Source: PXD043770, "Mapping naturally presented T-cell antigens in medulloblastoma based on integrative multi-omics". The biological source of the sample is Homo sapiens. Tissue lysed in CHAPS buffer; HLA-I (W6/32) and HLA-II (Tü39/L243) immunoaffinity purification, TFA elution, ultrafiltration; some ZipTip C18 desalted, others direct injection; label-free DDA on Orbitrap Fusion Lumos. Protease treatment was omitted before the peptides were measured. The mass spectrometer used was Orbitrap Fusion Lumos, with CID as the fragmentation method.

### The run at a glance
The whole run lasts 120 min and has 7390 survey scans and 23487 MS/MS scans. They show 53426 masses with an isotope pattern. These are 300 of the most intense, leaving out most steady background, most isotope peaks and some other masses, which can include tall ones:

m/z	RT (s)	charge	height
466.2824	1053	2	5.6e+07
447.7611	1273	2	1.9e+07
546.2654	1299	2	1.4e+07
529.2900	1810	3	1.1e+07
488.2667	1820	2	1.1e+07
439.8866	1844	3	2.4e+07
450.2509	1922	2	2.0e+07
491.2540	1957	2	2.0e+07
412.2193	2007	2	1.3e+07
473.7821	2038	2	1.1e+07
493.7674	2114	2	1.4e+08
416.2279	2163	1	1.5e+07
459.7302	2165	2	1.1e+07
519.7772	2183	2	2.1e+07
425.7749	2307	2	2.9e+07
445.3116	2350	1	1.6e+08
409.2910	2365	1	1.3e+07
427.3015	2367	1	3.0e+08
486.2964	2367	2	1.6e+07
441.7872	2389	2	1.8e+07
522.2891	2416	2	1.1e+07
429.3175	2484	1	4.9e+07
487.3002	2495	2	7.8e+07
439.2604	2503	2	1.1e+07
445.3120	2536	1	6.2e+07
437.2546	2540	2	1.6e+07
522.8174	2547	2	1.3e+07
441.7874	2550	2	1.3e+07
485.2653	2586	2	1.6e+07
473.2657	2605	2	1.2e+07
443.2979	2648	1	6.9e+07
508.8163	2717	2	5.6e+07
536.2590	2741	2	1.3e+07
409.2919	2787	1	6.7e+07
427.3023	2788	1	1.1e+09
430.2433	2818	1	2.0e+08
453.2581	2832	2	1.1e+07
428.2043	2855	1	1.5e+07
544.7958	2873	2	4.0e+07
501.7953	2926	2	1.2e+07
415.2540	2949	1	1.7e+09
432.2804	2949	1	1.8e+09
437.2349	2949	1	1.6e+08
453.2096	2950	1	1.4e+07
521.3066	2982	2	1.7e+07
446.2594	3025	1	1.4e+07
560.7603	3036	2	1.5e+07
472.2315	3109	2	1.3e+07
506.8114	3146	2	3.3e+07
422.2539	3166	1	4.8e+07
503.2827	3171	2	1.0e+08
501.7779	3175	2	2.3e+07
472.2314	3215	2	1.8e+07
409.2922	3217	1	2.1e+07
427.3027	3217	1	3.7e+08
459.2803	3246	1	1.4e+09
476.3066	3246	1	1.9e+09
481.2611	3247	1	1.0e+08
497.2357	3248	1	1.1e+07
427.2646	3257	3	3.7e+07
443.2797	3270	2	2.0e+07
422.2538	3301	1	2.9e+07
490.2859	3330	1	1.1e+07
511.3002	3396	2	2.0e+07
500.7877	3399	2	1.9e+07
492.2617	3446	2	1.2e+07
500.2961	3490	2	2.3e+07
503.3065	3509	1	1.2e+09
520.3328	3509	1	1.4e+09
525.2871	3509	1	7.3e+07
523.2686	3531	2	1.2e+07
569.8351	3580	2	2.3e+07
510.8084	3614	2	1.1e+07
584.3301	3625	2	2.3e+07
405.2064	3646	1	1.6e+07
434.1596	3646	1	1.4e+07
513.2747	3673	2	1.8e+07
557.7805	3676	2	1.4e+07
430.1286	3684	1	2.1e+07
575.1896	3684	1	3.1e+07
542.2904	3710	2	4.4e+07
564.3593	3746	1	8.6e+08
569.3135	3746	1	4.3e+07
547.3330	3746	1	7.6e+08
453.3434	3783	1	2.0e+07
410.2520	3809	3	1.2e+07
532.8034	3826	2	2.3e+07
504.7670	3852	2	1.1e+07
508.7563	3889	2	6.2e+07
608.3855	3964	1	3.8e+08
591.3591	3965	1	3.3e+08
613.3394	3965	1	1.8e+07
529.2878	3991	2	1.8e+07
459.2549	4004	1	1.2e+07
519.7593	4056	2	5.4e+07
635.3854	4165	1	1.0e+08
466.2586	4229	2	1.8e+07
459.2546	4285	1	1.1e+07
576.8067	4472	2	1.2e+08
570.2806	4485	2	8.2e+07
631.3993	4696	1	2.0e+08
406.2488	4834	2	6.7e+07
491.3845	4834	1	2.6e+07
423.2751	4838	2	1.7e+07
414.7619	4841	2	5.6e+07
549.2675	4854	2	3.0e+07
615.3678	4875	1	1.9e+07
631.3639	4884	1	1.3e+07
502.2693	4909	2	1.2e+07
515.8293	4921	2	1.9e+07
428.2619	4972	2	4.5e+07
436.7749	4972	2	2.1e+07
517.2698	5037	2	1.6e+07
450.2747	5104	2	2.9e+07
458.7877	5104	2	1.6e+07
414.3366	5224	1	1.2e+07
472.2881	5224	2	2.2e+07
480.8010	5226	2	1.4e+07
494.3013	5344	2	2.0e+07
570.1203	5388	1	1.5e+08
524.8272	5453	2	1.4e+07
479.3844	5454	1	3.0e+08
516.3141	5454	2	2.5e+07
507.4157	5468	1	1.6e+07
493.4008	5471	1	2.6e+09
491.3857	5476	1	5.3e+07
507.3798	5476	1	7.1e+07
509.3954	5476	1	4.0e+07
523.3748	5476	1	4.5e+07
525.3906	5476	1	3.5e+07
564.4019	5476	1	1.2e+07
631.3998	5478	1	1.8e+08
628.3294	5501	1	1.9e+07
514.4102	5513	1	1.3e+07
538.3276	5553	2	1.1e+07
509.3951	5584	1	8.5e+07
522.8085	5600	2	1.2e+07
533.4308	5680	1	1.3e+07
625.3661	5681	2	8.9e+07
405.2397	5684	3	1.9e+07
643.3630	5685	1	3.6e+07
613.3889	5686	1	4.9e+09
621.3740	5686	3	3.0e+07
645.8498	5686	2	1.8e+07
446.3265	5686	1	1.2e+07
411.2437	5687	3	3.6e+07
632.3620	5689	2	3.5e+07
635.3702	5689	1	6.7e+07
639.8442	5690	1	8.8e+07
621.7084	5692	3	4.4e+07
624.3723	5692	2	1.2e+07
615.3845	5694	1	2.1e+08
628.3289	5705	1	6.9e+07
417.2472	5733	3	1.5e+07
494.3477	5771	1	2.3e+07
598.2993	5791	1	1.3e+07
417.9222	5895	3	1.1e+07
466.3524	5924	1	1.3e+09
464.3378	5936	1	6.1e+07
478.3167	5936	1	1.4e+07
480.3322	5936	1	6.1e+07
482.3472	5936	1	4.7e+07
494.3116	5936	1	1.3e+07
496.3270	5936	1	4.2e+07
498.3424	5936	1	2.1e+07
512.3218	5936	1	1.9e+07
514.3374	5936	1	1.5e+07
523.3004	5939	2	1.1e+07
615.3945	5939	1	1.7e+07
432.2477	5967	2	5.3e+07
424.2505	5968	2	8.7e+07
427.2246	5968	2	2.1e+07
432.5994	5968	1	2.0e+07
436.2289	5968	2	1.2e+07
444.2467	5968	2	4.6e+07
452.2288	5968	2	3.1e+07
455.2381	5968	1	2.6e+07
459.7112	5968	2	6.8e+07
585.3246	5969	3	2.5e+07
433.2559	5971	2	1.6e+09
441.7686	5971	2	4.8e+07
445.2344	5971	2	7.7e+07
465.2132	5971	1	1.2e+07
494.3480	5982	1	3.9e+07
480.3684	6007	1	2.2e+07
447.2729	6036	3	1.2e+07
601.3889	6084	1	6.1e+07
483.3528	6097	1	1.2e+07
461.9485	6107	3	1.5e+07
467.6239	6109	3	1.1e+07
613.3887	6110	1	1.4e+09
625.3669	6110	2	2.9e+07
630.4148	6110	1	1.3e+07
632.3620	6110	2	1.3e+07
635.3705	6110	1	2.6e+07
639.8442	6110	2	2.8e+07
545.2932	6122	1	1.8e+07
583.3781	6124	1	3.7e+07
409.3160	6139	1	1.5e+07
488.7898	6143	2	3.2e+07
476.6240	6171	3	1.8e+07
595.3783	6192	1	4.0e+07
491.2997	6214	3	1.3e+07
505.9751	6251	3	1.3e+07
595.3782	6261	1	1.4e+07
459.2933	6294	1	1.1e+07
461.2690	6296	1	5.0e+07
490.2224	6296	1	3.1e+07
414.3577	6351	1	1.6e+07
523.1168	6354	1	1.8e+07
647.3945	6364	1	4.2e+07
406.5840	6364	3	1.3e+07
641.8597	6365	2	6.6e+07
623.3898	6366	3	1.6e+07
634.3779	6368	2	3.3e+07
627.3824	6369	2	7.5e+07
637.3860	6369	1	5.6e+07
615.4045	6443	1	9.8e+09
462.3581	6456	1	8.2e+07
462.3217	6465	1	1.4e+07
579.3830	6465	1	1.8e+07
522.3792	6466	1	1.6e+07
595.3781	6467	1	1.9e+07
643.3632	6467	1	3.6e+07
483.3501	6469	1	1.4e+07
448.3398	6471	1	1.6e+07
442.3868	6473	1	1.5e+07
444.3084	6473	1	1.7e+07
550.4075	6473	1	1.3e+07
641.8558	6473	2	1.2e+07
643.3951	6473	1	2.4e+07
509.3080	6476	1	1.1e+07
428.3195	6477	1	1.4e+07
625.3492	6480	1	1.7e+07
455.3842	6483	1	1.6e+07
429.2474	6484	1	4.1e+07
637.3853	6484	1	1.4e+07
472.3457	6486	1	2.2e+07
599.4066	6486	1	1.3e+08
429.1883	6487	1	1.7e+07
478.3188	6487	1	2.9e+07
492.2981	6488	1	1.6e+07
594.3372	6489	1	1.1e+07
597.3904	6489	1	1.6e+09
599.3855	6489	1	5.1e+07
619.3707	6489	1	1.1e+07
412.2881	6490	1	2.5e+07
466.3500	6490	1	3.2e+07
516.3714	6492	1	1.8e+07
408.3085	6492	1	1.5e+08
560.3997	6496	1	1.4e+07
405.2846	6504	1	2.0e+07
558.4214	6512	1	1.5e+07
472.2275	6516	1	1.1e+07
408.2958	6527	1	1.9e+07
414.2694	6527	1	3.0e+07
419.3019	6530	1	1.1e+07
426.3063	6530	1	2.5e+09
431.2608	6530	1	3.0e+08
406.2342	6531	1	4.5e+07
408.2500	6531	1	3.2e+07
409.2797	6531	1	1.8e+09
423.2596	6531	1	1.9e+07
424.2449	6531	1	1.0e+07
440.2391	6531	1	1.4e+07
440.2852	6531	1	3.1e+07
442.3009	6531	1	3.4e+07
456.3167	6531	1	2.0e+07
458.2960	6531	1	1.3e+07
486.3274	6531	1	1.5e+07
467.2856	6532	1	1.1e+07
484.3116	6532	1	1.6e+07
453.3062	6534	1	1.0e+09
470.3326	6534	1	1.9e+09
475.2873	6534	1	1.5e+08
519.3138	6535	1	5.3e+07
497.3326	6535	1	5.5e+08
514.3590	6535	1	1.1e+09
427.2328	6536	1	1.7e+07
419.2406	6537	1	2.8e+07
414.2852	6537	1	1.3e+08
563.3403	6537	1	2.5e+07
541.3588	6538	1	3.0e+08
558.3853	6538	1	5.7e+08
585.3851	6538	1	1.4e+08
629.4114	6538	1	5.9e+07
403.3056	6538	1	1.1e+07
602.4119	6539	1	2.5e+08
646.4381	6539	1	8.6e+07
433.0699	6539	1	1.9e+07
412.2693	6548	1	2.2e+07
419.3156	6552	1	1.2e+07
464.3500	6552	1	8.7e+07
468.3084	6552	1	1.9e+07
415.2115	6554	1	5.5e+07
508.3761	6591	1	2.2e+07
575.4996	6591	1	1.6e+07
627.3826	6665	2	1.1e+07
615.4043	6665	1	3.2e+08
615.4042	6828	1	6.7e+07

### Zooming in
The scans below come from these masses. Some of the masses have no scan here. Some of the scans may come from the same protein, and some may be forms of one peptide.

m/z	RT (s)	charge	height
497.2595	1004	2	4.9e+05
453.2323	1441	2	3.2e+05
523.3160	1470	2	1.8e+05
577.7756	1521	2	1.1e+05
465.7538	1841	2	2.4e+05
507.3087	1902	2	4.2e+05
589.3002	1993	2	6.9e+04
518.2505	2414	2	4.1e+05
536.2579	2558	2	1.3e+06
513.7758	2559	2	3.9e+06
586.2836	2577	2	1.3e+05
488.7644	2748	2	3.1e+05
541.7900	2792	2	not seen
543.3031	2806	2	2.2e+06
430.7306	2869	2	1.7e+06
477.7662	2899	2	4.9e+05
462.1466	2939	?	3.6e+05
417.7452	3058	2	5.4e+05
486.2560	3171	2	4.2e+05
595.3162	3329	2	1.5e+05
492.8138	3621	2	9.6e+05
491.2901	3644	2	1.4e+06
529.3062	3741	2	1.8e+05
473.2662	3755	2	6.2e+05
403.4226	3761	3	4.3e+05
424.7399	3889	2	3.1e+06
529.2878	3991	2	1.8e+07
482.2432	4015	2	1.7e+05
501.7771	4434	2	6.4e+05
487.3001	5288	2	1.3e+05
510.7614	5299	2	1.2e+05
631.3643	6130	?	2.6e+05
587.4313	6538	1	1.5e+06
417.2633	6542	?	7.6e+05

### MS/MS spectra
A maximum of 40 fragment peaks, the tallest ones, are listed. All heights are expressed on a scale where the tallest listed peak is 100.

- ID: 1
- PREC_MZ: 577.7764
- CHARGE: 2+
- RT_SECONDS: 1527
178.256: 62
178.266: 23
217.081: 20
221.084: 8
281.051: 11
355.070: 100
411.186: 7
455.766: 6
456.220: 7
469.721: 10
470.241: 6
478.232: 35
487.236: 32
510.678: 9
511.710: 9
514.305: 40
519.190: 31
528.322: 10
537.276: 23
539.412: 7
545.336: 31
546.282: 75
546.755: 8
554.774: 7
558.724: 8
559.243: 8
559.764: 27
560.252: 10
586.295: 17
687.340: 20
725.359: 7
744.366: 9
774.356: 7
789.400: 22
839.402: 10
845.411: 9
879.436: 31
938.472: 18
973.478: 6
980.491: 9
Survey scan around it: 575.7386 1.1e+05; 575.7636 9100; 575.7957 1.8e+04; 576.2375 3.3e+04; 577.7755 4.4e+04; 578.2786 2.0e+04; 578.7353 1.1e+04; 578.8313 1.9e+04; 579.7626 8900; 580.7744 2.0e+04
Assigned peaks: y3 +TQY = 411.186 | y6 +RTG = 725.359 | y7 +N = 839.402 | y8 +V = 938.472 | b2 +SE = 217.081 | b5 +VNR = 586.295 | b6 +T = 687.340 | b7 +G = 744.366 | b8 +T = 845.411 | b9 +Q = 973.478 | b9++ = 487.236 | b9-H2O++ = 478.232
Proposed peptides: {"SEVNRTGTQY": "almost certain"}
From: Serpin B8 (SERPINB8, P50452)

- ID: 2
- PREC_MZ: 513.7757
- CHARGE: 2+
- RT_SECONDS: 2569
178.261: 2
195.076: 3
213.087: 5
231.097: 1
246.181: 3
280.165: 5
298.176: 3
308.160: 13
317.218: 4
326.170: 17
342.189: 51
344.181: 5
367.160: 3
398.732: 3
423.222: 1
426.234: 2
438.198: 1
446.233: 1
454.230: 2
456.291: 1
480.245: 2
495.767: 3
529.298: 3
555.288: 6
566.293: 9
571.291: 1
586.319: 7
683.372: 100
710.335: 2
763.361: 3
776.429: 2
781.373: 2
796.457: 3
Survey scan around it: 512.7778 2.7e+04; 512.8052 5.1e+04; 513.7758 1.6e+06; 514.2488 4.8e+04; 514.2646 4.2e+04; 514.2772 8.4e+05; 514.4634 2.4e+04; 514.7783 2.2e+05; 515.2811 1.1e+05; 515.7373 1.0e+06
Assigned peaks: y2 +KV = 246.181 | y3 +A = 317.218 | y5 +PD = 529.298 | y6 +G = 586.319 | y7 +P = 683.372 | y7++ = 342.189 | y8 +I = 796.457 | y8++ = 398.732 | b2 +ET = 231.097 | b3 +I = 344.181 | b7 = 710.335 | b8 +A = 781.373 | b2-H2O = 213.087 | b3-H2O = 326.170 | b4-H2O = 423.222 | b5-H2O = 480.245 | b8-H2O = 763.361 | b9-H2O++ = 446.233 | int PGPD = 367.160 | int PGPDA = 438.198 | int PGPDAK = 566.293
Proposed peptides: {"ETIPGPDAKV": "almost certain"}
From: Ribonuclease H2 subunit C (RNASEH2C, Q8TDP1)

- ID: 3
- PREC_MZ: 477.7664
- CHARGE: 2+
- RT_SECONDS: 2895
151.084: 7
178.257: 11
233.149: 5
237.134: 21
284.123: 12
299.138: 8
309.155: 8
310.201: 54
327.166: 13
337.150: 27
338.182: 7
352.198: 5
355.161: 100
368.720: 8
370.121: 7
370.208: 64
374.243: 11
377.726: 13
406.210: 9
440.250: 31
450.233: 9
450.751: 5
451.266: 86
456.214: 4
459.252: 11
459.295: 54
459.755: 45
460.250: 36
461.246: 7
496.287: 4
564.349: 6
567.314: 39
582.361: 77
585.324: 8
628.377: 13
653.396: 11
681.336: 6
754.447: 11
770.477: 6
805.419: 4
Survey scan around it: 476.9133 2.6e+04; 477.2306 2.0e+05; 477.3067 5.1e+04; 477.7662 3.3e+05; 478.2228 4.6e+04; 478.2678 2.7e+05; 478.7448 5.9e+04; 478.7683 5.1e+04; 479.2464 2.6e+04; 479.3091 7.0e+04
Assigned peaks: y2 +TL = 233.149 | y3 +H = 370.208 | y5 +LV = 582.361 | y6 +A = 653.396 | y7 +T = 754.447 | y7++ = 377.726 | b6 = 585.324 | y3-H2O = 352.198 | y4-H2O = 451.266 | y5-H2O = 564.349 | y7-H2O++ = 368.720 | b3-H2O = 284.123 | b4-H2O = 355.161 | b6-H2O = 567.314 | b8-H2O = 805.419 | int VH = 237.134 | int VHT = 338.182
Proposed peptides: {"EATALVHTL": "almost certain"}
From: Putative GTP-binding protein 6 (GTPBP6, O43824)

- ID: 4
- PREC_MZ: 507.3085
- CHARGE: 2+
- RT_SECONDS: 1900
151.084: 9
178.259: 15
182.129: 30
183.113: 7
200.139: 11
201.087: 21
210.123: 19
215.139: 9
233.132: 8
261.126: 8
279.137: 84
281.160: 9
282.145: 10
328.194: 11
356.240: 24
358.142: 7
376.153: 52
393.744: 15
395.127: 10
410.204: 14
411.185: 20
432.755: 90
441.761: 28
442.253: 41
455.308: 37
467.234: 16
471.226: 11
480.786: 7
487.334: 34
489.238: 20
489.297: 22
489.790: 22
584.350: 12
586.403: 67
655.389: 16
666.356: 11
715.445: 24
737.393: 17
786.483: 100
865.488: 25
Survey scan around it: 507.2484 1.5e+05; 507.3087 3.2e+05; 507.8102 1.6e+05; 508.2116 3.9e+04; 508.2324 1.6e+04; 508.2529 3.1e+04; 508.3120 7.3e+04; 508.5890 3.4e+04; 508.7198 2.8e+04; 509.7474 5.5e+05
Assigned peaks: y4 = 487.334 | y5 +V = 586.403 | y6 +E = 715.445 | y7 +A = 786.483 | y7++ = 393.744 | b8++ = 441.761 | b2-H2O = 210.123 | b3-H2O = 281.160 | b3-NH3 = 282.145 | b4-H2O = 410.204 | b4-NH3 = 411.185 | b6-NH3 = 666.356 | b7-NH3 = 737.393 | b8-NH3 = 865.488 | b8-H2O++ = 432.755 | a2 = 200.139 | int AE = 201.087 | int RAK = 356.240 | int VRAK = 455.308
Proposed peptides: {"QVAEVRAKL": "almost certain"}
From: Apolipoprotein E (APOE, P02649)

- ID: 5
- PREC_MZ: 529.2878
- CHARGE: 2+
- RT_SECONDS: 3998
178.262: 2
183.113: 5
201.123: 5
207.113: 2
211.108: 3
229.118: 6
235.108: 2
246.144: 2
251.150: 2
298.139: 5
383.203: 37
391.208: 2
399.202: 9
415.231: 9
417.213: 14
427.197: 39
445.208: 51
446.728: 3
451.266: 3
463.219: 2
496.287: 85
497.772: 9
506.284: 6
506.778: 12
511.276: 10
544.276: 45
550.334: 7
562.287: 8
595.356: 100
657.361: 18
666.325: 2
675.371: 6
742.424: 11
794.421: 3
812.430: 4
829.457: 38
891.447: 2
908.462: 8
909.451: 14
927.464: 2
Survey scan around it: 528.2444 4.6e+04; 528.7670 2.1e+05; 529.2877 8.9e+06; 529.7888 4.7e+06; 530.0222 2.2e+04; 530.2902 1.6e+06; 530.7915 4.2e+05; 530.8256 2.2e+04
Assigned peaks: y2 +NL = 246.144 | y3 +H = 383.203 | y4 +I = 496.287 | y5 +V = 595.356 | y6 +F = 742.424 | y7 +S = 829.457 | y7++ = 415.231 | b2 +EV = 229.118 | b4 +SF = 463.219 | b5 +V = 562.287 | b6 +I = 675.371 | b7 +H = 812.430 | b2-H2O = 211.108 | b3-H2O = 298.139 | b4-H2O = 445.208 | b5-H2O = 544.276 | b6-H2O = 657.361 | b7-H2O = 794.421 | b8-H2O = 908.462 | b8-NH3 = 909.451 | a2 = 201.123 | int SF-CO = 207.113 | int SF = 235.108 | int IH = 251.150
Proposed peptides: {"EVSFVIHNL": "almost certain"}
From: Selenide, water dikinase 1 (SEPHS1, P49903) (or a close relative)

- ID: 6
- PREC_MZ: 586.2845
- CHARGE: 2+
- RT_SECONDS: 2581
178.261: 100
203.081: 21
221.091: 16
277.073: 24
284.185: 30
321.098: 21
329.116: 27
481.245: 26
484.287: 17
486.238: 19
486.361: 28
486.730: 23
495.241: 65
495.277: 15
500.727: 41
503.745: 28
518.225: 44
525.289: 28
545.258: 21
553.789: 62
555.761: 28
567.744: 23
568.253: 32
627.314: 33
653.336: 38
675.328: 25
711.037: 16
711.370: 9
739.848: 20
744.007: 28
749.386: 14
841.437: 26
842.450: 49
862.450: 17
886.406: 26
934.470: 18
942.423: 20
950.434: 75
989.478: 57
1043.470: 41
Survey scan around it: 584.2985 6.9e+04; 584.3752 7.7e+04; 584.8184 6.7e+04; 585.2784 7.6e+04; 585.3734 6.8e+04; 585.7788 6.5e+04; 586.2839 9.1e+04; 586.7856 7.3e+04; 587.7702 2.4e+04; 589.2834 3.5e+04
Assigned peaks: y5 = 627.314 | y8 +AED = 942.423 | y9 +T = 1043.470 | b5 = 545.258 | b9++ = 503.745
Proposed peptides: {"KTAEDAKDFF": "highly likely"}
From: Prefoldin subunit 5 (PFDN5, Q99471)

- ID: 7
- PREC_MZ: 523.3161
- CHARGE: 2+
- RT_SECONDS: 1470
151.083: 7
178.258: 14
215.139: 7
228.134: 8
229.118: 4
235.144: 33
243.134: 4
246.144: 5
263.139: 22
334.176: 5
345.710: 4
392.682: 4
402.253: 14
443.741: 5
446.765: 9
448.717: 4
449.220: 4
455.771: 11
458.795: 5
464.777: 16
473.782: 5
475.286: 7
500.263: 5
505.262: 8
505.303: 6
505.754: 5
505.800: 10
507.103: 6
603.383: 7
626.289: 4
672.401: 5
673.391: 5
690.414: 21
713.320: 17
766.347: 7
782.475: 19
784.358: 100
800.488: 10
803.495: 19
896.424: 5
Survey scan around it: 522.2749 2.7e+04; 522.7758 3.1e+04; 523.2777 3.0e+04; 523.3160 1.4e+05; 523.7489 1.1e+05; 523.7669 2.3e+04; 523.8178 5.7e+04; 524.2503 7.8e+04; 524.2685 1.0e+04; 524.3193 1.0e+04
Assigned peaks: y2 +QV = 246.144 | y4 +TK = 475.286 | y5 +K = 603.383 | y6 +S = 690.414 | y6++ = 345.710 | y7 +I = 803.495 | y7++ = 402.253 | y8++ +I = 458.795 | b2 +EI = 243.134 | b7 = 800.488 | b8++ +Q = 464.777 | y2-H2O = 228.134 | y2-NH3 = 229.118 | y6-NH3 = 673.391 | b7-H2O = 782.475 | b8-H2O++ = 455.771 | a2 = 215.139
Proposed peptides: {"EIISKTKQV": "almost certain"}
From: Kinesin light chain 1 (KLC1, Q07866)
Probably mixed in: YVASNQHEV, charge 2, m/z 523.75; its peaks: b2 = 263.139 | b3 = 334.176 | y5 = 626.289 | y6 = 713.320 | y7 = 784.358

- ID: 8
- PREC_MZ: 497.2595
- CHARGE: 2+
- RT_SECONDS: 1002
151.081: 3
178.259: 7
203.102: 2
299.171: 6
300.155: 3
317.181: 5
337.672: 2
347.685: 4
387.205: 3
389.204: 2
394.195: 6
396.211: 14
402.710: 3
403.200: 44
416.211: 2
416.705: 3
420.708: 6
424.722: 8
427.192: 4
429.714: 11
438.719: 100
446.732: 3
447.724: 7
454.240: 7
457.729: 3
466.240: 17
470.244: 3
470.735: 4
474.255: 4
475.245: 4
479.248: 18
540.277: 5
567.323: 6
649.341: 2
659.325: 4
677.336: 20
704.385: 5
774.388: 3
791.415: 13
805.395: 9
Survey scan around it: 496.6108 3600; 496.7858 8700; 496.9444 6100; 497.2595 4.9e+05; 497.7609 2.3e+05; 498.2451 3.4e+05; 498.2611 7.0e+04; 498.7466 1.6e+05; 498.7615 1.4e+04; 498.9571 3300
Assigned peaks: y3 +QAV = 317.181 | y4 +H = 454.240 | y5 +L = 567.323 | y6 +H = 704.385 | y7 +S = 791.415 | y7++ = 396.211 | y8++ +T = 446.732 | b2 +TT = 203.102 | b4 +SH = 427.192 | b5 +L = 540.277 | b6 +H = 677.336 | b7 +Q = 805.395 | b7++ = 403.200 | b8++ +A = 438.719 | y3-H2O = 299.171 | y3-NH3 = 300.155 | y7-NH3 = 774.388 | y7-H2O++ = 387.205 | b6-H2O = 659.325 | b7-H2O++ = 394.195 | b8-H2O++ = 429.714 | a6 = 649.341
Proposed peptides: {"TTSHLHQAV": "almost certain"}
From: Cytochrome b-c1 complex subunit 2, mitochondrial (UQCRC2, P22695)

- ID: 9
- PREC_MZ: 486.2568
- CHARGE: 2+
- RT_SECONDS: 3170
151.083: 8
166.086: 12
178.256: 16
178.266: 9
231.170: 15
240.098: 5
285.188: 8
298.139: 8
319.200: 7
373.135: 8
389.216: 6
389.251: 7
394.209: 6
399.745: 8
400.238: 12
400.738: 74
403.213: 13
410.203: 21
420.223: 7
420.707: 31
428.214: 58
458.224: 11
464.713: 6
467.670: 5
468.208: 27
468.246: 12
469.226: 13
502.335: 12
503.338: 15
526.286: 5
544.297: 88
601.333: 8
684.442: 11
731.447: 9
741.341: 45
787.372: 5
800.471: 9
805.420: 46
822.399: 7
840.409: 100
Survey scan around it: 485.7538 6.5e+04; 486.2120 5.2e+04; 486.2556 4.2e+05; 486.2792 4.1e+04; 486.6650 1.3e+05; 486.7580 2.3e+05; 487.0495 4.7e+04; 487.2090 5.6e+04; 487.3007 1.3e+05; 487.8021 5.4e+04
Assigned peaks: y2 +VL = 231.170 | y5 +PSE = 544.297 | b4 = 428.214 | b7 +PSE = 741.341 | b8 +V = 840.409 | y5-H2O = 526.286 | b4-H2O = 410.203 | b8-H2O = 822.399
Proposed peptides: {"EVAQPSEVL": "highly likely"}
From: ETS-related transcription factor Elf-1 (ELF1, P32519)

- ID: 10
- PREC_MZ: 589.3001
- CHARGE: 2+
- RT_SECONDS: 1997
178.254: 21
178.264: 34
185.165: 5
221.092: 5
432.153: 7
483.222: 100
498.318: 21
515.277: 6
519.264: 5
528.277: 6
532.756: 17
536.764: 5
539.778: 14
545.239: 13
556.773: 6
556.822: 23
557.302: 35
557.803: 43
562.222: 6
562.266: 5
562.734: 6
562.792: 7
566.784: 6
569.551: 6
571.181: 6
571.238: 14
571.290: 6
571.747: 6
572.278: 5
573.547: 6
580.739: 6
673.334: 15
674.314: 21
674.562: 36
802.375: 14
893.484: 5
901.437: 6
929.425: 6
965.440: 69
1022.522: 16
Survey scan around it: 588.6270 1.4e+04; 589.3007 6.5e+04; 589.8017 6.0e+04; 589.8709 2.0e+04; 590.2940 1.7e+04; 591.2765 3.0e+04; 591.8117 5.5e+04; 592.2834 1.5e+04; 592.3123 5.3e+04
Assigned peaks: y3 +M[+15.9949]EH = 432.153 | y4 +I = 545.239 | y5 +K = 673.334 | y6 +E = 802.375 | y7 +Y = 965.440 | y7++ = 483.222 | y8++ +V = 532.756 | b7 = 893.484 | b8 +E = 1022.522 | y7-CH4SO = 901.437 | a2 = 185.165 | p-CH4SO++ = 557.302 | p-CH4SO++ M+1 = 557.803
Proposed peptides: {"IVYEKIM[+15.9949]EH": "almost certain"}
From: U5 small nuclear ribonucleoprotein 200 kDa helicase (SNRNP200, O75643)

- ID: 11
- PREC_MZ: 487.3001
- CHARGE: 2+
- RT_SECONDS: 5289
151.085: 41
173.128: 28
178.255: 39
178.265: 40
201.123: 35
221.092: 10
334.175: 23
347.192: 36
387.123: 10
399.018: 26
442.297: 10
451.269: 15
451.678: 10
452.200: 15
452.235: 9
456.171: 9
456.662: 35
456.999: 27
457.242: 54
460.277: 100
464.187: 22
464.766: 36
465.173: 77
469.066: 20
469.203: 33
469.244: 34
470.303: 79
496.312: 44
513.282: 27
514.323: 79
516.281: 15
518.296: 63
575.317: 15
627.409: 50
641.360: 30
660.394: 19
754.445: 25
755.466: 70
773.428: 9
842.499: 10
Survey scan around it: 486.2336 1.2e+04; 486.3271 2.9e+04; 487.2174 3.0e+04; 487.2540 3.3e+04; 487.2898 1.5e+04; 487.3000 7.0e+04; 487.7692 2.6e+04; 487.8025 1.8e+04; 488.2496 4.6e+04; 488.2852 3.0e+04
Assigned peaks: y3 +NTI = 347.192 | y4 +L = 460.277 | y6 +SI = 660.394 | b2 +TV = 201.123 | b5 +ISI = 514.323 | b6 +L = 627.409 | b8 +NT = 842.499 | y7-H2O = 755.466 | b5-H2O = 496.312 | a2 = 173.128
Proposed peptides: {"TVISILNTI": "highly likely"}
From: Catenin delta-1 (CTNND1, O60716)

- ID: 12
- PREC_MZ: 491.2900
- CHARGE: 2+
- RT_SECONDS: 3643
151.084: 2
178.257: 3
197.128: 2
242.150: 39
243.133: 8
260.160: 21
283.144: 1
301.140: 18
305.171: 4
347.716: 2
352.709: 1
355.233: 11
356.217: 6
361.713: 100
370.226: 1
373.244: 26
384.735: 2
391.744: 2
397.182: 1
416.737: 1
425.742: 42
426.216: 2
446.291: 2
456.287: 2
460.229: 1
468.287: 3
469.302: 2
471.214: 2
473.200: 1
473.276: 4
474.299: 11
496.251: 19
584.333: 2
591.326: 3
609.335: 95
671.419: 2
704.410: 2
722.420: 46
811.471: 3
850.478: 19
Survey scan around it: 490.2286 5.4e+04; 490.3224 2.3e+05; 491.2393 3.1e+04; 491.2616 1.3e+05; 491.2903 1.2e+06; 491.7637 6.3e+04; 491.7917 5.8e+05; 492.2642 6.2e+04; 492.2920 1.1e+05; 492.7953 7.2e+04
Assigned peaks: y2 +QL = 260.160 | y3 +L = 373.244 | b4 = 397.182 | b5 +V = 496.251 | b6 +I = 609.335 | b6++ = 305.171 | b7 +L = 722.420 | b7++ = 361.713 | b8 +Q = 850.478 | b8++ = 425.742 | y2-H2O = 242.150 | y2-NH3 = 243.133 | y3-H2O = 355.233 | y3-NH3 = 356.217 | y4-NH3 = 469.302 | b6-H2O = 591.326 | b7-H2O = 704.410 | b7-H2O++ = 352.709 | b8-H2O++ = 416.737
Proposed peptides: {"HTSAVILQL": "almost certain"}
From: Polyhomeotic-like protein 2 (PHC2, Q8IXK0)

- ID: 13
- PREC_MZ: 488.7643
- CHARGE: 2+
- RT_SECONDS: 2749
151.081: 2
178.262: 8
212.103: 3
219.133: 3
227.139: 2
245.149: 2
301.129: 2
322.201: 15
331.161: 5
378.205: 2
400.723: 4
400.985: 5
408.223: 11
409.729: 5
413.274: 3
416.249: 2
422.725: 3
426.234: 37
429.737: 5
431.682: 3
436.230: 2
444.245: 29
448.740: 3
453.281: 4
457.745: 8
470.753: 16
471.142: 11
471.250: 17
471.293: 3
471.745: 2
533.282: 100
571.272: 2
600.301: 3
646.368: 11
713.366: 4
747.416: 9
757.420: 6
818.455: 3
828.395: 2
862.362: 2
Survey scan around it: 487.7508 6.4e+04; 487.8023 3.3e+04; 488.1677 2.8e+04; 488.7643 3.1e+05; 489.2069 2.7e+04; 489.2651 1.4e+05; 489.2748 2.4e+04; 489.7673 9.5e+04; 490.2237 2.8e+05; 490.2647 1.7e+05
Assigned peaks: y3 +RNF = 436.230 | y4 +P = 533.282 | y5 +L = 646.368 | y6 +T = 747.416 | y7 +A = 818.455 | y7++ = 409.729 | b4 = 331.161 | b5 +L = 444.245 | y7-H2O++ = 400.723 | b3-H2O = 212.103 | b5-H2O = 426.234 | a5 = 416.249
Proposed peptides: {"GTATLPRNF": "almost certain"}
From: Catenin delta-1 (CTNND1, O60716)

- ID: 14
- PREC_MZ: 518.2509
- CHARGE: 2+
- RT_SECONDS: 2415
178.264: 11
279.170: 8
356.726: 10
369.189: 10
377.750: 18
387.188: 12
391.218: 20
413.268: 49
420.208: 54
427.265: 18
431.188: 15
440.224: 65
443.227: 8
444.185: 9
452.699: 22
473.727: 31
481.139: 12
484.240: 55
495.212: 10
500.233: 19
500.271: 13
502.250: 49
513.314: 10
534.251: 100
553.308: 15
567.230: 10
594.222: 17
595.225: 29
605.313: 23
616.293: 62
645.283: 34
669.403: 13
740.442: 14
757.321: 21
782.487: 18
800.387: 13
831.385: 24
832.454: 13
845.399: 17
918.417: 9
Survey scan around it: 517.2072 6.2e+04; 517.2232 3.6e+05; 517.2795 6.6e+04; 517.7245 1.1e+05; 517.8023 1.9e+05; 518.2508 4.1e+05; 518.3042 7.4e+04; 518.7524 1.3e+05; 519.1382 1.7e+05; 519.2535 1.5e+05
Assigned peaks: y4 = 420.208 | y5 +N = 534.251 | b5 = 502.250 | b6 +N = 616.293 | b8 +SQ = 831.385 | b9 +S = 918.417 | b5-H2O = 484.240 | int INSQ = 443.227
Proposed peptides: {"SVSDINSQSV": "highly likely"}
From: Zinc finger FYVE domain-containing protein 16 (ZFYVE16, Q7Z3T8)

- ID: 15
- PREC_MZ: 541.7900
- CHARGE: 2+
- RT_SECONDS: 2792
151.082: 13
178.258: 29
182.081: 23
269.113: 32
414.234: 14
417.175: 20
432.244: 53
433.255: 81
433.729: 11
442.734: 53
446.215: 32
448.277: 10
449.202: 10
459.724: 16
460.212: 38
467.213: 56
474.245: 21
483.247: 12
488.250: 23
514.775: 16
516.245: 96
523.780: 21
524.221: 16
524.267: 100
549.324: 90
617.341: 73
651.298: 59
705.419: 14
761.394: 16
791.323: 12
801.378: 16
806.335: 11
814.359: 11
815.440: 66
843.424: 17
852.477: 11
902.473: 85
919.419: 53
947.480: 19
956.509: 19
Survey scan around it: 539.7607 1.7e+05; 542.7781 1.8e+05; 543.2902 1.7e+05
Assigned peaks: y4 = 448.277 | y5 +T = 549.324 | y7 +GV = 705.419 | y8 +F = 852.477 | b9++ = 483.247 | b4-H2O = 417.175 | b5-H2O = 516.245 | b9-H2O = 947.480 | b9-H2O++ = 474.245 | int TTTK = 432.244
Proposed peptides: {"ETFGVTTTKV": "almost certain"}
From: Little elongation complex subunit 2 (ICE2, Q659A1)

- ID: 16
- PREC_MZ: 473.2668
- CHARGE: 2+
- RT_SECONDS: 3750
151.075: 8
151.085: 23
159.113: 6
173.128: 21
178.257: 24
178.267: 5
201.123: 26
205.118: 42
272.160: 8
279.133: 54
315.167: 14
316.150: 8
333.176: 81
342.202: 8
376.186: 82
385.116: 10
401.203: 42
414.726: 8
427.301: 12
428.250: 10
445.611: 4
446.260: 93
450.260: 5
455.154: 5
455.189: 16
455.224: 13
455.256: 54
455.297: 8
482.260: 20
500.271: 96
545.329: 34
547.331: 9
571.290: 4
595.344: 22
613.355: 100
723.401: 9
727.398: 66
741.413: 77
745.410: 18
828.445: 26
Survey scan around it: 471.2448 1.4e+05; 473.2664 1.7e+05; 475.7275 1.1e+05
Assigned peaks: y2 +SV = 205.118 | y3 +Q = 333.176 | y4 +I = 446.260 | y5 +V = 545.329 | y7 +AE = 745.410 | b2 +TV = 201.123 | b3 +A = 272.160 | b4 +E = 401.203 | b5 +V = 500.271 | b6 +I = 613.355 | b7 +Q = 741.413 | b8 +S = 828.445 | y3-H2O = 315.167 | y3-NH3 = 316.150 | y4-H2O = 428.250 | y7-H2O = 727.398 | b5-H2O = 482.260 | b6-H2O = 595.344 | b7-H2O = 723.401 | a2 = 173.128 | int EVI = 342.202
Proposed peptides: {"TVAEVIQSV": "almost certain"}
From: Kinesin-like protein KIF26B (KIF26B, Q2KJY2)

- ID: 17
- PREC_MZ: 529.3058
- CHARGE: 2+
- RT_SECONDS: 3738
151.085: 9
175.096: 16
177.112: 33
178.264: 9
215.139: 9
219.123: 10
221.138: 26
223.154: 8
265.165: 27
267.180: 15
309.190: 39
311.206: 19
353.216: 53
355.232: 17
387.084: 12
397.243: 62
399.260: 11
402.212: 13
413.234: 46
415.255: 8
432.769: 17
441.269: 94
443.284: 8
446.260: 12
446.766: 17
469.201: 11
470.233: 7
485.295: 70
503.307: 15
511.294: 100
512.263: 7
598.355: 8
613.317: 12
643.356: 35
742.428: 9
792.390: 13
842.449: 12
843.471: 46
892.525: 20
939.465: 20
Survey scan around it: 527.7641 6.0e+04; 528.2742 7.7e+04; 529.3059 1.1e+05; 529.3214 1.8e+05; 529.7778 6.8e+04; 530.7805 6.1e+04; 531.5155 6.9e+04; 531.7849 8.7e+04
Assigned peaks: y3 +HVF = 402.212 | y5 +IQ = 643.356 | y6 +V = 742.428 | y7 +T = 843.471 | b2 +IT = 215.139 | b4 +TV = 415.255 | b8 = 892.525 | b8++ = 446.766 | y4-H2O = 512.263 | y7-H2O++ = 413.234 | b4-H2O = 397.243
Proposed peptides: {"ITTVIQHVF": "almost certain"}
From: Centromere protein H (CENPH, Q9H3R5)

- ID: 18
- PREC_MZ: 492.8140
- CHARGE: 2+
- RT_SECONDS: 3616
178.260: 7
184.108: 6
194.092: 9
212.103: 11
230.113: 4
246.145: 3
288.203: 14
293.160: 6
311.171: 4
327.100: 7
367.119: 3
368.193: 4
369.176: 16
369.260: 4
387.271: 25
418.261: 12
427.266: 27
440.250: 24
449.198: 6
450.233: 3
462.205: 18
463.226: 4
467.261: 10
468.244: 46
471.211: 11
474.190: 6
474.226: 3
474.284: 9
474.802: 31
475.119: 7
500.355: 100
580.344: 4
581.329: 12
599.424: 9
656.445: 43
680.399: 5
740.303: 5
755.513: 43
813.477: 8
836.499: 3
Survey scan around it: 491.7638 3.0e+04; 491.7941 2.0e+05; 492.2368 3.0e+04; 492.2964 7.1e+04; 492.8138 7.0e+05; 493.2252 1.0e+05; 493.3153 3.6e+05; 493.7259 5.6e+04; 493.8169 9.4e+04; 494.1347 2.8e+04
Assigned peaks: y2 +RL = 288.203 | y3 +V = 387.271 | y4 +I = 500.355 | y5 +V = 599.424 | y6 +G = 656.445 | y7 +V = 755.513 | b2 +QT = 230.113 | b8++ = 427.266 | y3-H2O = 369.260 | b2-H2O = 212.103 | b3-H2O = 311.171 | b4-H2O = 368.193 | b4-NH3 = 369.176 | b5-H2O = 467.261 | b5-NH3 = 468.244 | b6-H2O = 580.344 | b6-NH3 = 581.329 | b7-NH3 = 680.399 | b8-NH3 = 836.499 | b8-H2O++ = 418.261
Proposed peptides: {"QTVGVIVRL": "almost certain"}
From: Transcription elongation factor SPT5 (SUPT5H, O00267)

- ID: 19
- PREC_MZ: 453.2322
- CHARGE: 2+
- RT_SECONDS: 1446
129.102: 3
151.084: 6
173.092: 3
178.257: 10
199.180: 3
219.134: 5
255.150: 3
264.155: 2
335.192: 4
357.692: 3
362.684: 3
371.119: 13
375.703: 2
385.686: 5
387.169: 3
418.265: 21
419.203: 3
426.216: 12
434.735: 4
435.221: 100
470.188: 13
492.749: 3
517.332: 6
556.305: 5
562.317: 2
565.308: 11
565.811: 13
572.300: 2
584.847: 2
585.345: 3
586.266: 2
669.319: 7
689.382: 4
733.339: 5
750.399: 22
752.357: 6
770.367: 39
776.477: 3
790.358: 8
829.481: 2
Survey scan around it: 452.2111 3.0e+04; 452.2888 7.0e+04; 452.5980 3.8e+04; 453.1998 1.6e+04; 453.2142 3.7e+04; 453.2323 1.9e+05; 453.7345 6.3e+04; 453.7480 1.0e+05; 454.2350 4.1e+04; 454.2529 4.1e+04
Assigned peaks: y2 +TV = 219.134 | y4 +KA = 418.265 | y5 +V = 517.332 | y7 +GD = 689.382 | b4-H2O = 371.119 | b5-H2O = 470.188 | b7-H2O = 669.319 | b8-H2O = 770.367 | b8-H2O++ = 385.686
Proposed peptides: {"ESGDVKATV": "almost certain"}
From: COMM domain-containing protein 4 (COMMD4, Q9H0A8)
Probably mixed in: GVSTNISTK, charge 2, m/z 453.75; its peaks: y3 = 335.192 | y5 = 562.317 | b6 = 572.300 | y7 = 750.399

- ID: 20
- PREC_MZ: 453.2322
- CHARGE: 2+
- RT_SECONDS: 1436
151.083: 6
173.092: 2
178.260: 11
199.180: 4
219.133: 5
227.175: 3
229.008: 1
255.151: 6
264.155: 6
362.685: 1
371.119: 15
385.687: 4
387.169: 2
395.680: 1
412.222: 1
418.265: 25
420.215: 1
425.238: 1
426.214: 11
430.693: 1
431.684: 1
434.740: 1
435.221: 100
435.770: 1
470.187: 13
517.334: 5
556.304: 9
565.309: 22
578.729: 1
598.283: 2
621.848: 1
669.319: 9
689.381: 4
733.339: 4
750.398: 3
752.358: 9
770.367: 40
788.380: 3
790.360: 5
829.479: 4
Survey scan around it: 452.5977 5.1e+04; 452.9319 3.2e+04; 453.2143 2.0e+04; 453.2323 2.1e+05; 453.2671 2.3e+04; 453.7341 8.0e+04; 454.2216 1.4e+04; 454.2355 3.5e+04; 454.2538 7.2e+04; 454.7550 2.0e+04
The same precursor as scan 19 and at about the same time. The peaks in common include that scan's y2, y4, y5 and y7.
Assigned peaks: y2 +TV = 219.133 | y4 +KA = 418.265 | y5 +V = 517.334 | y7 +GD = 689.381 | b8 = 788.380 | b4-H2O = 371.119 | b5-H2O = 470.187 | b6-H2O = 598.283 | b7-H2O = 669.319 | b8-H2O = 770.367 | b8-H2O++ = 385.687
Proposed peptides: {"ESGDVKATV": "almost certain"}
From: COMM domain-containing protein 4 (COMMD4, Q9H0A8)

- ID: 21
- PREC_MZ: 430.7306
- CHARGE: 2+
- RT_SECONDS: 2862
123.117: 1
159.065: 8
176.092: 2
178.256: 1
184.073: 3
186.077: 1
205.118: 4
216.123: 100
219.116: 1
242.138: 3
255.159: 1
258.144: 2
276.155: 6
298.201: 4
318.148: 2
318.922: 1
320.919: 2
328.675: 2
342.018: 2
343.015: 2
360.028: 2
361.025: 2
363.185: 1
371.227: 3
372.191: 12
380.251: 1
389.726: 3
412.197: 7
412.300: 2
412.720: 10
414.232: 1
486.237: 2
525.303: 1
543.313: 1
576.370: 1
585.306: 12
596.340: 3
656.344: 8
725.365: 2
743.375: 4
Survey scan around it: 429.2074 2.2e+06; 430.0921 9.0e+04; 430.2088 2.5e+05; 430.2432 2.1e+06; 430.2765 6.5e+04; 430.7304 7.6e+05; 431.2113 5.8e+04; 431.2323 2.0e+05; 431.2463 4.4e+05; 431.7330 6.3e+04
Assigned peaks: y2 +SV = 205.118 | y3 +A = 276.155 | y6 +PAV = 543.313 | b3 +M[+15.9949]VA = 318.148 | b5 +PA = 486.237 | b6 +V = 585.306 | b7 +A = 656.344 | b8 +S = 743.375 | y3-H2O = 258.144 | y6-H2O = 525.303 | y7-H2O = 596.340 | b8-H2O = 725.365 | a2 = 219.116
Proposed peptides: {"M[+15.9949]VAPAVASV": "almost certain"}
From: Transcription factor Jun (JUN, P05412)

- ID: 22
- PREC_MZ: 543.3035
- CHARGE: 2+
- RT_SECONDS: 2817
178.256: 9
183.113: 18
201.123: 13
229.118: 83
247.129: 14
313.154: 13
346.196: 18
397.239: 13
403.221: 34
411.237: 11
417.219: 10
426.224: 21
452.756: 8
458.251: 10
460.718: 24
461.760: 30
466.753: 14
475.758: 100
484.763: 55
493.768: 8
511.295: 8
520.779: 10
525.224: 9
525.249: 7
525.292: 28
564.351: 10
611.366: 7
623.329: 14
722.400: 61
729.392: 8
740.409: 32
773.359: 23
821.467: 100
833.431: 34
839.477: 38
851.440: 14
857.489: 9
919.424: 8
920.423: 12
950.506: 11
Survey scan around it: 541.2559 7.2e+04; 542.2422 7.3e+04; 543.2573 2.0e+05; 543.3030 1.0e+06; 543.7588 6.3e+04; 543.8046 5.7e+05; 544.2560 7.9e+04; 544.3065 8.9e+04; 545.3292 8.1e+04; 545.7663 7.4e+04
Assigned peaks: y2 +EV = 247.129 | y3 +V = 346.196 | y6 +HFV = 729.392 | y7 +K = 857.489 | b2 +EV = 229.118 | b6 = 740.409 | b7 +V = 839.477 | b8++ +E = 484.763 | b5-H2O = 623.329 | b6-H2O = 722.400 | b7-H2O = 821.467 | b7-H2O++ = 411.237 | b8-H2O = 950.506 | b8-H2O++ = 475.758 | a2 = 201.123
Proposed peptides: {"EVKHFVVEV": "almost certain"}
From: Platelet-derived growth factor receptor alpha (PDGFRA, P16234)

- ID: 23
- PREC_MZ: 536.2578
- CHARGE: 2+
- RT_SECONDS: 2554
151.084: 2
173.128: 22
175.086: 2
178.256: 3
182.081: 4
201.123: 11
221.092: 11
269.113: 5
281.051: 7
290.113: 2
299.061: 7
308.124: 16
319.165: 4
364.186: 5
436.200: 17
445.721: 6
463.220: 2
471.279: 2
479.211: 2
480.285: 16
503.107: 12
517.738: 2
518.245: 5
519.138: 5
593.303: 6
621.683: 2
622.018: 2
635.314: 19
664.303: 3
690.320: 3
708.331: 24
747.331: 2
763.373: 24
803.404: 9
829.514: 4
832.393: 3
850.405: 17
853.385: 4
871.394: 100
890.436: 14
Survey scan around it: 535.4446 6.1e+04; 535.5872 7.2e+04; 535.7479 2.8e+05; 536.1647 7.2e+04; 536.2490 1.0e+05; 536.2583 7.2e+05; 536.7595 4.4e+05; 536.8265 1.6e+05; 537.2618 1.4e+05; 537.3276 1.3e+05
Assigned peaks: y1 +Y = 182.081 | y2 +S = 269.113 | y5 +RPA = 593.303 | y6 +D = 708.331 | y7 +Y = 871.394 | y7++ = 436.200 | b2 +SL = 201.123 | b3 +Y = 364.186 | b4 +D = 479.211 | b5 +R = 635.314 | b7 +PA = 803.404 | b8 +S = 890.436 | b8++ = 445.721 | y6-H2O = 690.320 | y7-H2O = 853.385 | a2 = 173.128
Proposed peptides: {"SLYDRPASY": "almost certain"}
From: Platelet-derived growth factor receptor alpha (PDGFRA, P16234)

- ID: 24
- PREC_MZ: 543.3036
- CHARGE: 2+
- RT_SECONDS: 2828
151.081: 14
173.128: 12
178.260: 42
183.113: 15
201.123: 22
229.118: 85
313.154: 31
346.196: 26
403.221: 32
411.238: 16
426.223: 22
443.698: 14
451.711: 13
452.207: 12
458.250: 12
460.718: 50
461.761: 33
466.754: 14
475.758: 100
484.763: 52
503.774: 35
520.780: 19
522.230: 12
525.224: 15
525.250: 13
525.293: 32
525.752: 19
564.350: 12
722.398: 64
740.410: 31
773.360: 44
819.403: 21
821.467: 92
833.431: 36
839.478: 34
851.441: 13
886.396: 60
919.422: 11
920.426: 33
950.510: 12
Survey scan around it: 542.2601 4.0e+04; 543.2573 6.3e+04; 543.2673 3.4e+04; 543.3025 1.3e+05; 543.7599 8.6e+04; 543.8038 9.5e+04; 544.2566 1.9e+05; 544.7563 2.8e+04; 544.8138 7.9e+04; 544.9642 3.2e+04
The same precursor as scan 22 and at about the same time. Recurring here: scan 22's b2, b6, b7, b8++ and y3.
Assigned peaks: y3 +VEV = 346.196 | b2 +EV = 229.118 | b6 = 740.410 | b7 +V = 839.478 | b8++ +E = 484.763 | b6-H2O = 722.398 | b7-H2O = 821.467 | b7-H2O++ = 411.238 | b8-H2O = 950.510 | b8-H2O++ = 475.758 | a2 = 201.123
Proposed peptides: {"EVKHFVVEV": "almost certain"}
From: Platelet-derived growth factor receptor alpha (PDGFRA, P16234)

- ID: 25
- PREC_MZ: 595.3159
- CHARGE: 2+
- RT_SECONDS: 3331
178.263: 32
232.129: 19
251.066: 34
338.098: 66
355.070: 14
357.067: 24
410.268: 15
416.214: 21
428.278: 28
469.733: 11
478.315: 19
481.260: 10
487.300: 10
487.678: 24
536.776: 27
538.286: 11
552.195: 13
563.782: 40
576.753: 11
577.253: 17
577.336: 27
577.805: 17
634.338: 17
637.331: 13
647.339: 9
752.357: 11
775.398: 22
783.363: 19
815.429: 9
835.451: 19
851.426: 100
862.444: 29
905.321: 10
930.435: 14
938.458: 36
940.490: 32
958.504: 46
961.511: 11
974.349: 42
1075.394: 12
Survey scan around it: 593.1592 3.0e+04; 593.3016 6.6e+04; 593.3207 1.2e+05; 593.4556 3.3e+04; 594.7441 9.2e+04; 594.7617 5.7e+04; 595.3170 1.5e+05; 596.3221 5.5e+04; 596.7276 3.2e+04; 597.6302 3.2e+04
Assigned peaks: y2 +NV = 232.129 | y4 +RV = 487.300 | y5 +M[+15.9949] = 634.338 | y7 +DI = 862.444 | y8 +V = 961.511 | y8++ = 481.260 | b8 = 958.504 | b9++ +N = 536.776 | b5-H2O = 538.286 | b8-H2O = 940.490
Proposed peptides: {"EVVDIM[+15.9949]RVNV": "almost certain"}
From: Vesicle-associated membrane protein 2 (VAMP2, P63027) (or a close relative)

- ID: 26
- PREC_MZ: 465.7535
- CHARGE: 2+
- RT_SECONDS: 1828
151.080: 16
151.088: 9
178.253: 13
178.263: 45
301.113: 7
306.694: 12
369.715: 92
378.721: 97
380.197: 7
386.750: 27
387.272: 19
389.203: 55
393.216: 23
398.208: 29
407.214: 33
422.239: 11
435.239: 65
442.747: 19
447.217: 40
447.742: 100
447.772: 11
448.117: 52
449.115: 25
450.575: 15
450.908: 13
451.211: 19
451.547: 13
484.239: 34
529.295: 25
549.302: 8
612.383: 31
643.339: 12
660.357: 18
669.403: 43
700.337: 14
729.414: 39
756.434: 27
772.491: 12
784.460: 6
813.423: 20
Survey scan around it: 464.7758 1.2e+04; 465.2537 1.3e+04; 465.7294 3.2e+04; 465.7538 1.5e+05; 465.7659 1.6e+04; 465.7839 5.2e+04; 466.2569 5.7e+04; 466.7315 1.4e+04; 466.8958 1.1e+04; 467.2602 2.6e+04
Assigned peaks: y3 +RLV = 387.272 | y5 +PQ = 612.383 | y5++ = 306.694 | y6 +G = 669.403 | y7 +S = 756.434 | y7++ = 378.721 | y8++ +S = 422.239 | b7 = 700.337 | b8 +L = 813.423 | b8++ = 407.214 | y7-H2O++ = 369.715 | b4-H2O = 301.113 | b8-H2O++ = 398.208
Proposed peptides: {"SSSGPQRLV": "almost certain"}
From: Vacuolar ATPase assembly protein VMA12 (VMA12, Q8N511)

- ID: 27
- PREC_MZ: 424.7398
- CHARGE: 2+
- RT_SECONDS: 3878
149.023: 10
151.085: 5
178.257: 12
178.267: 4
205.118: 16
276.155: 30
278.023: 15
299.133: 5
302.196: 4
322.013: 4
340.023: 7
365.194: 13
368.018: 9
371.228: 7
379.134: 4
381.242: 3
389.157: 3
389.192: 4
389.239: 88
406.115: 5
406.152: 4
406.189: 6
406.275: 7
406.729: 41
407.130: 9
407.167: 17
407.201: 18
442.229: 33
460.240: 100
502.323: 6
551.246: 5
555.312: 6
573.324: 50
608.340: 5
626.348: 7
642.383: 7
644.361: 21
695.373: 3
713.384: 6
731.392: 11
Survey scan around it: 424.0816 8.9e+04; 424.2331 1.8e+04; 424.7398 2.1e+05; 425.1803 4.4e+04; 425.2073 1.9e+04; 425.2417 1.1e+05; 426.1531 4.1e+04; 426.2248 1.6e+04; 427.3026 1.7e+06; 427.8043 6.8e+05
Assigned peaks: y2 +SV = 205.118 | y3 +A = 276.155 | y4 +L = 389.239 | y5 +I = 502.323 | b5 = 460.240 | b6 +L = 573.324 | b7 +A = 644.361 | b8 +S = 731.392 | y4-H2O = 371.228 | y7-H2O = 642.383 | b5-H2O = 442.229 | b6-H2O = 555.312 | b7-H2O = 626.348 | b8-H2O = 713.384
Proposed peptides: {"STASILASV": "almost certain"}
From: Catenin delta-1 (CTNND1, O60716)

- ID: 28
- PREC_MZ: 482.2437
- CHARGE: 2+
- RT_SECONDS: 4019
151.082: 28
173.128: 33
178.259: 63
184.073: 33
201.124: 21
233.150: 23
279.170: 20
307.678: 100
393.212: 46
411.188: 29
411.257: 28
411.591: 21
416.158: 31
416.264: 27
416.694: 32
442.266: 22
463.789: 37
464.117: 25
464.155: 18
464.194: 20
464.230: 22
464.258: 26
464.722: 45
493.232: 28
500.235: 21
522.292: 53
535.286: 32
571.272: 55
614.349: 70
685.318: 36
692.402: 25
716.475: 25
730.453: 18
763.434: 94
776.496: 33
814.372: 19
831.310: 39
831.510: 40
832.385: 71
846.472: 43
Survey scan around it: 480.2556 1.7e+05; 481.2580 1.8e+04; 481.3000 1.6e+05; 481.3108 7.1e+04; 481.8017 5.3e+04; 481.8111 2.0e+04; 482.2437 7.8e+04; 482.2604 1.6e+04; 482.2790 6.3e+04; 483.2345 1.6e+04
Assigned peaks: y2 +FL = 279.170 | y3 +N = 393.212 | y5 +AA = 535.286 | b5 = 500.235 | b6 +A = 571.272 | b7 +N = 685.318 | b8 +F = 832.385 | b4-H2O = 411.188 | b8-H2O = 814.372 | a2 = 201.124
Proposed peptides: {"EVAEAANFL": "almost certain"}
From: A disintegrin and metalloproteinase with thrombospondin motifs 7 (ADAMTS7, Q9UKP4)

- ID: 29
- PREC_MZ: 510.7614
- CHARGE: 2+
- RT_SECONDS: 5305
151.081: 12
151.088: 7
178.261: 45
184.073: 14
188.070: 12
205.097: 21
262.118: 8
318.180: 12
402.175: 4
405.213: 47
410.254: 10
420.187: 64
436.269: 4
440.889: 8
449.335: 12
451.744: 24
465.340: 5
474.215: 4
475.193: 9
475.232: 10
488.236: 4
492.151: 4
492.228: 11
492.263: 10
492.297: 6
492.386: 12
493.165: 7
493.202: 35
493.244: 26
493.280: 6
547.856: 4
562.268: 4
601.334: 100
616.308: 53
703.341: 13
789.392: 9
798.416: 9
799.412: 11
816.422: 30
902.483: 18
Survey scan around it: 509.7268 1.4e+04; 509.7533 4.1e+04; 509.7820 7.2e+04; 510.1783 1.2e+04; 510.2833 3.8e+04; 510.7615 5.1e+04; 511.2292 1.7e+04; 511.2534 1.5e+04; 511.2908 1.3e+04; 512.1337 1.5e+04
Assigned peaks: y1 +W = 205.097 | y2 +L = 318.180 | y3 +S = 405.213 | y5 +PV = 601.334 | b4 = 420.187 | b6 +PV = 616.308 | b7 +S = 703.341 | b8 +L = 816.422 | b4-H2O = 402.175 | b8-H2O = 798.416 | int FN = 262.118
Proposed peptides: {"GTFNPVSLW": "almost certain"}
From: Branched-chain-amino-acid aminotransferase, cytosolic (BCAT1, P54687)

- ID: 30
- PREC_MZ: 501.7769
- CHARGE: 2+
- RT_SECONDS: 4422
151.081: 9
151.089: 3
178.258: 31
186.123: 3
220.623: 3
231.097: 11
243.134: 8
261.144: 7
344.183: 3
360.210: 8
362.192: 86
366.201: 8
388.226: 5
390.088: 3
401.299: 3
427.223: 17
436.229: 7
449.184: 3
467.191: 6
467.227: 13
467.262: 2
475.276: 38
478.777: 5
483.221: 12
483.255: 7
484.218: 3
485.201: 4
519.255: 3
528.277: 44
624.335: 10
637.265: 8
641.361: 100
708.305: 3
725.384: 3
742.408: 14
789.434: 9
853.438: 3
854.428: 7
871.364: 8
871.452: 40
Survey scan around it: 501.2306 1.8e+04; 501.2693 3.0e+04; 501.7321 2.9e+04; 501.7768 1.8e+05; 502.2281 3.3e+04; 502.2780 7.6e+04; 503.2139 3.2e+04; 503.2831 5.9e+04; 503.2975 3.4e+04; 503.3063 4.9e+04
Assigned peaks: y2 +EI = 261.144 | y3 +T = 362.192 | y4 +I = 475.276 | y7 +SNI = 789.434 | b5 = 528.277 | b6 +I = 641.361 | b7 +T = 742.408 | b8 +E = 871.452 | y2-H2O = 243.134 | y3-H2O = 344.183 | b6-NH3 = 624.335 | b7-NH3 = 725.384 | b8-H2O = 853.438 | b8-NH3 = 854.428 | a2 = 186.123 | int TE = 231.097
Proposed peptides: {"NVSNIITEI": "almost certain"}
From: Platelet-derived growth factor receptor alpha (PDGFRA, P16234)

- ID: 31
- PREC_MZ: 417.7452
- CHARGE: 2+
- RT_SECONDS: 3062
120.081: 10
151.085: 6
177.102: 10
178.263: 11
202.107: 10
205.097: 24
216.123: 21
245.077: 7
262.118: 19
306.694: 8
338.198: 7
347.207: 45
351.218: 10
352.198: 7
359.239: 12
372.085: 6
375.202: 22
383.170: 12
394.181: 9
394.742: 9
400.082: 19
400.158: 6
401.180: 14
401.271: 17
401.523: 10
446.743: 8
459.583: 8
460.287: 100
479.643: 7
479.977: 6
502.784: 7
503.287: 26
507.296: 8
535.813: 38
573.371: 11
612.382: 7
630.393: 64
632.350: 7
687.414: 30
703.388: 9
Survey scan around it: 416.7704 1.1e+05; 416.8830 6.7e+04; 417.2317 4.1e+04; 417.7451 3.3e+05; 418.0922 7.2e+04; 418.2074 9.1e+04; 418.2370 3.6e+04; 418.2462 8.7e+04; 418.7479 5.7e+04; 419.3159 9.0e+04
Assigned peaks: y3 +RAL = 359.239 | y4 +T = 460.287 | y5 +L = 573.371 | y6 +G = 630.393 | y7 +G = 687.414 | b2 +FG = 205.097 | b3 +G = 262.118 | b4 +L = 375.202 | b6 +TR = 632.350 | b7 +A = 703.388 | b7++ = 352.198 | y6-H2O = 612.382 | y6-H2O++ = 306.694 | a2 = 177.102 | a4 = 347.207 | imm. F = 120.081
Proposed peptides: {"FGGLTRAL": "almost certain"}
From: RNA exonuclease 4 (REXO4, Q9GZR2)

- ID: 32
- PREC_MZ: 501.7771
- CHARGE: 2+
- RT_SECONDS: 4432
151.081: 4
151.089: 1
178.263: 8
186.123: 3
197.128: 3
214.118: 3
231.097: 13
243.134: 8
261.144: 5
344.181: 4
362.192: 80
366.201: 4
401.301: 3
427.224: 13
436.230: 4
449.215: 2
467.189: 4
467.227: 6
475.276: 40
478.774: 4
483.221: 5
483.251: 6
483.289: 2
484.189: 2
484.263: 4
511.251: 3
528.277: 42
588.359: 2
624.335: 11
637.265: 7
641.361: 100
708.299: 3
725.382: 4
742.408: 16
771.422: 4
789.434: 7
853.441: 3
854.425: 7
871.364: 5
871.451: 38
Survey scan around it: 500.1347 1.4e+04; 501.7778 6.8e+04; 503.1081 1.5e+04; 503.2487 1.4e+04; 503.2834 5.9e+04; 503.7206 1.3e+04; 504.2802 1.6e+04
The same precursor as scan 30 and at about the same time. Recurring here: that scan's b5, b6, b7, b8, y2, y3, y4 and y7.
Assigned peaks: y2 +EI = 261.144 | y3 +T = 362.192 | y4 +I = 475.276 | y5 +I = 588.359 | y7 +SN = 789.434 | b2 +NV = 214.118 | b5 +SNI = 528.277 | b6 +I = 641.361 | b7 +T = 742.408 | b8 +E = 871.451 | y2-H2O = 243.134 | y3-H2O = 344.181 | y7-H2O = 771.422 | b5-NH3 = 511.251 | b6-NH3 = 624.335 | b7-NH3 = 725.382 | b8-H2O = 853.441 | b8-NH3 = 854.425 | a2 = 186.123 | int TE = 231.097
Proposed peptides: {"NVSNIITEI": "almost certain"}
From: Platelet-derived growth factor receptor alpha (PDGFRA, P16234)

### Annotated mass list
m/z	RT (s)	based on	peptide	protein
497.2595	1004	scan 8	TTSHLHQAV	UQCRC2
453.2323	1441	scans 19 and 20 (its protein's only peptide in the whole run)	ESGDVKATV	COMMD4 (rests on one peptide)
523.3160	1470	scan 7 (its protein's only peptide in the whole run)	EIISKTKQV	KLC1 (rests on one peptide)
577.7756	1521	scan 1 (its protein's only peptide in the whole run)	SEVNRTGTQY	SERPINB8 (rests on one peptide)
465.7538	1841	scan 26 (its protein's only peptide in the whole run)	SSSGPQRLV	VMA12 (rests on one peptide)
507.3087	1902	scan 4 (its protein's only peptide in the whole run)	QVAEVRAKL	APOE (rests on one peptide)
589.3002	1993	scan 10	IVYEKIM[+15.9949]EH	SNRNP200
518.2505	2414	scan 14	SVSDINSQSV	ZFYVE16
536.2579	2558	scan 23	SLYDRPASY	PDGFRA
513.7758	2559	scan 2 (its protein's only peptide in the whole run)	ETIPGPDAKV	RNASEH2C (rests on one peptide)
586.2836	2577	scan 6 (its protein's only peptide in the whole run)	KTAEDAKDFF	PFDN5 (rests on one peptide)
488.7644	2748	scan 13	GTATLPRNF	CTNND1
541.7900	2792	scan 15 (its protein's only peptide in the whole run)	ETFGVTTTKV	ICE2 (rests on one peptide)
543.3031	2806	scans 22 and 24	EVKHFVVEV	PDGFRA
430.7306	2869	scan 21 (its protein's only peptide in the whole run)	M[+15.9949]VAPAVASV	JUN (rests on one peptide)
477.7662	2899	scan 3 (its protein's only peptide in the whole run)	EATALVHTL	GTPBP6 (rests on one peptide)
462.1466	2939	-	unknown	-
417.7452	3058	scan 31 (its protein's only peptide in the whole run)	FGGLTRAL	REXO4 (rests on one peptide)
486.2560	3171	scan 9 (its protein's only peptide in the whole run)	EVAQPSEVL	ELF1 (rests on one peptide)
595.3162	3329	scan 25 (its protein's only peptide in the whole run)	EVVDIM[+15.9949]RVNV	VAMP2 (or a close relative) (rests on one peptide)
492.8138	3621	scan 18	QTVGVIVRL	SUPT5H
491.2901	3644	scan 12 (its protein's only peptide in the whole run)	HTSAVILQL	PHC2 (rests on one peptide)
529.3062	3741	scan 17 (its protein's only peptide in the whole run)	ITTVIQHVF	CENPH (rests on one peptide)
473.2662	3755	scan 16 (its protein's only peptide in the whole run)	TVAEVIQSV	KIF26B (rests on one peptide)
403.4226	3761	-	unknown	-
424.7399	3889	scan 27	STASILASV	CTNND1
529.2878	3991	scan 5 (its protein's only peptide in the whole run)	EVSFVIHNL	SEPHS1 (or a close relative) (rests on one peptide)
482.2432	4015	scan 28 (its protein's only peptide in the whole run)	EVAEAANFL	ADAMTS7 (rests on one peptide)
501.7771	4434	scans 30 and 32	NVSNIITEI	PDGFRA
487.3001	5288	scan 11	TVISILNTI	CTNND1
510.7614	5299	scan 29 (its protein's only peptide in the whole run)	GTFNPVSLW	BCAT1 (rests on one peptide)
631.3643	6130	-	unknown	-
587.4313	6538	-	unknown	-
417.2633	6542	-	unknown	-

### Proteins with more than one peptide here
- Scans 11, 13 and 27: 3 peptides of Catenin delta-1 (CTNND1, O60716). These scans cover residues 8-16, 198-206 and 774-782 of its 968 residues.
- Scans 22, 23, 24, 30 and 32: 3 peptides of Platelet-derived growth factor receptor alpha (PDGFRA, P16234). These scans cover residues 331-339, 468-476 and 760-768 of its 1089 residues.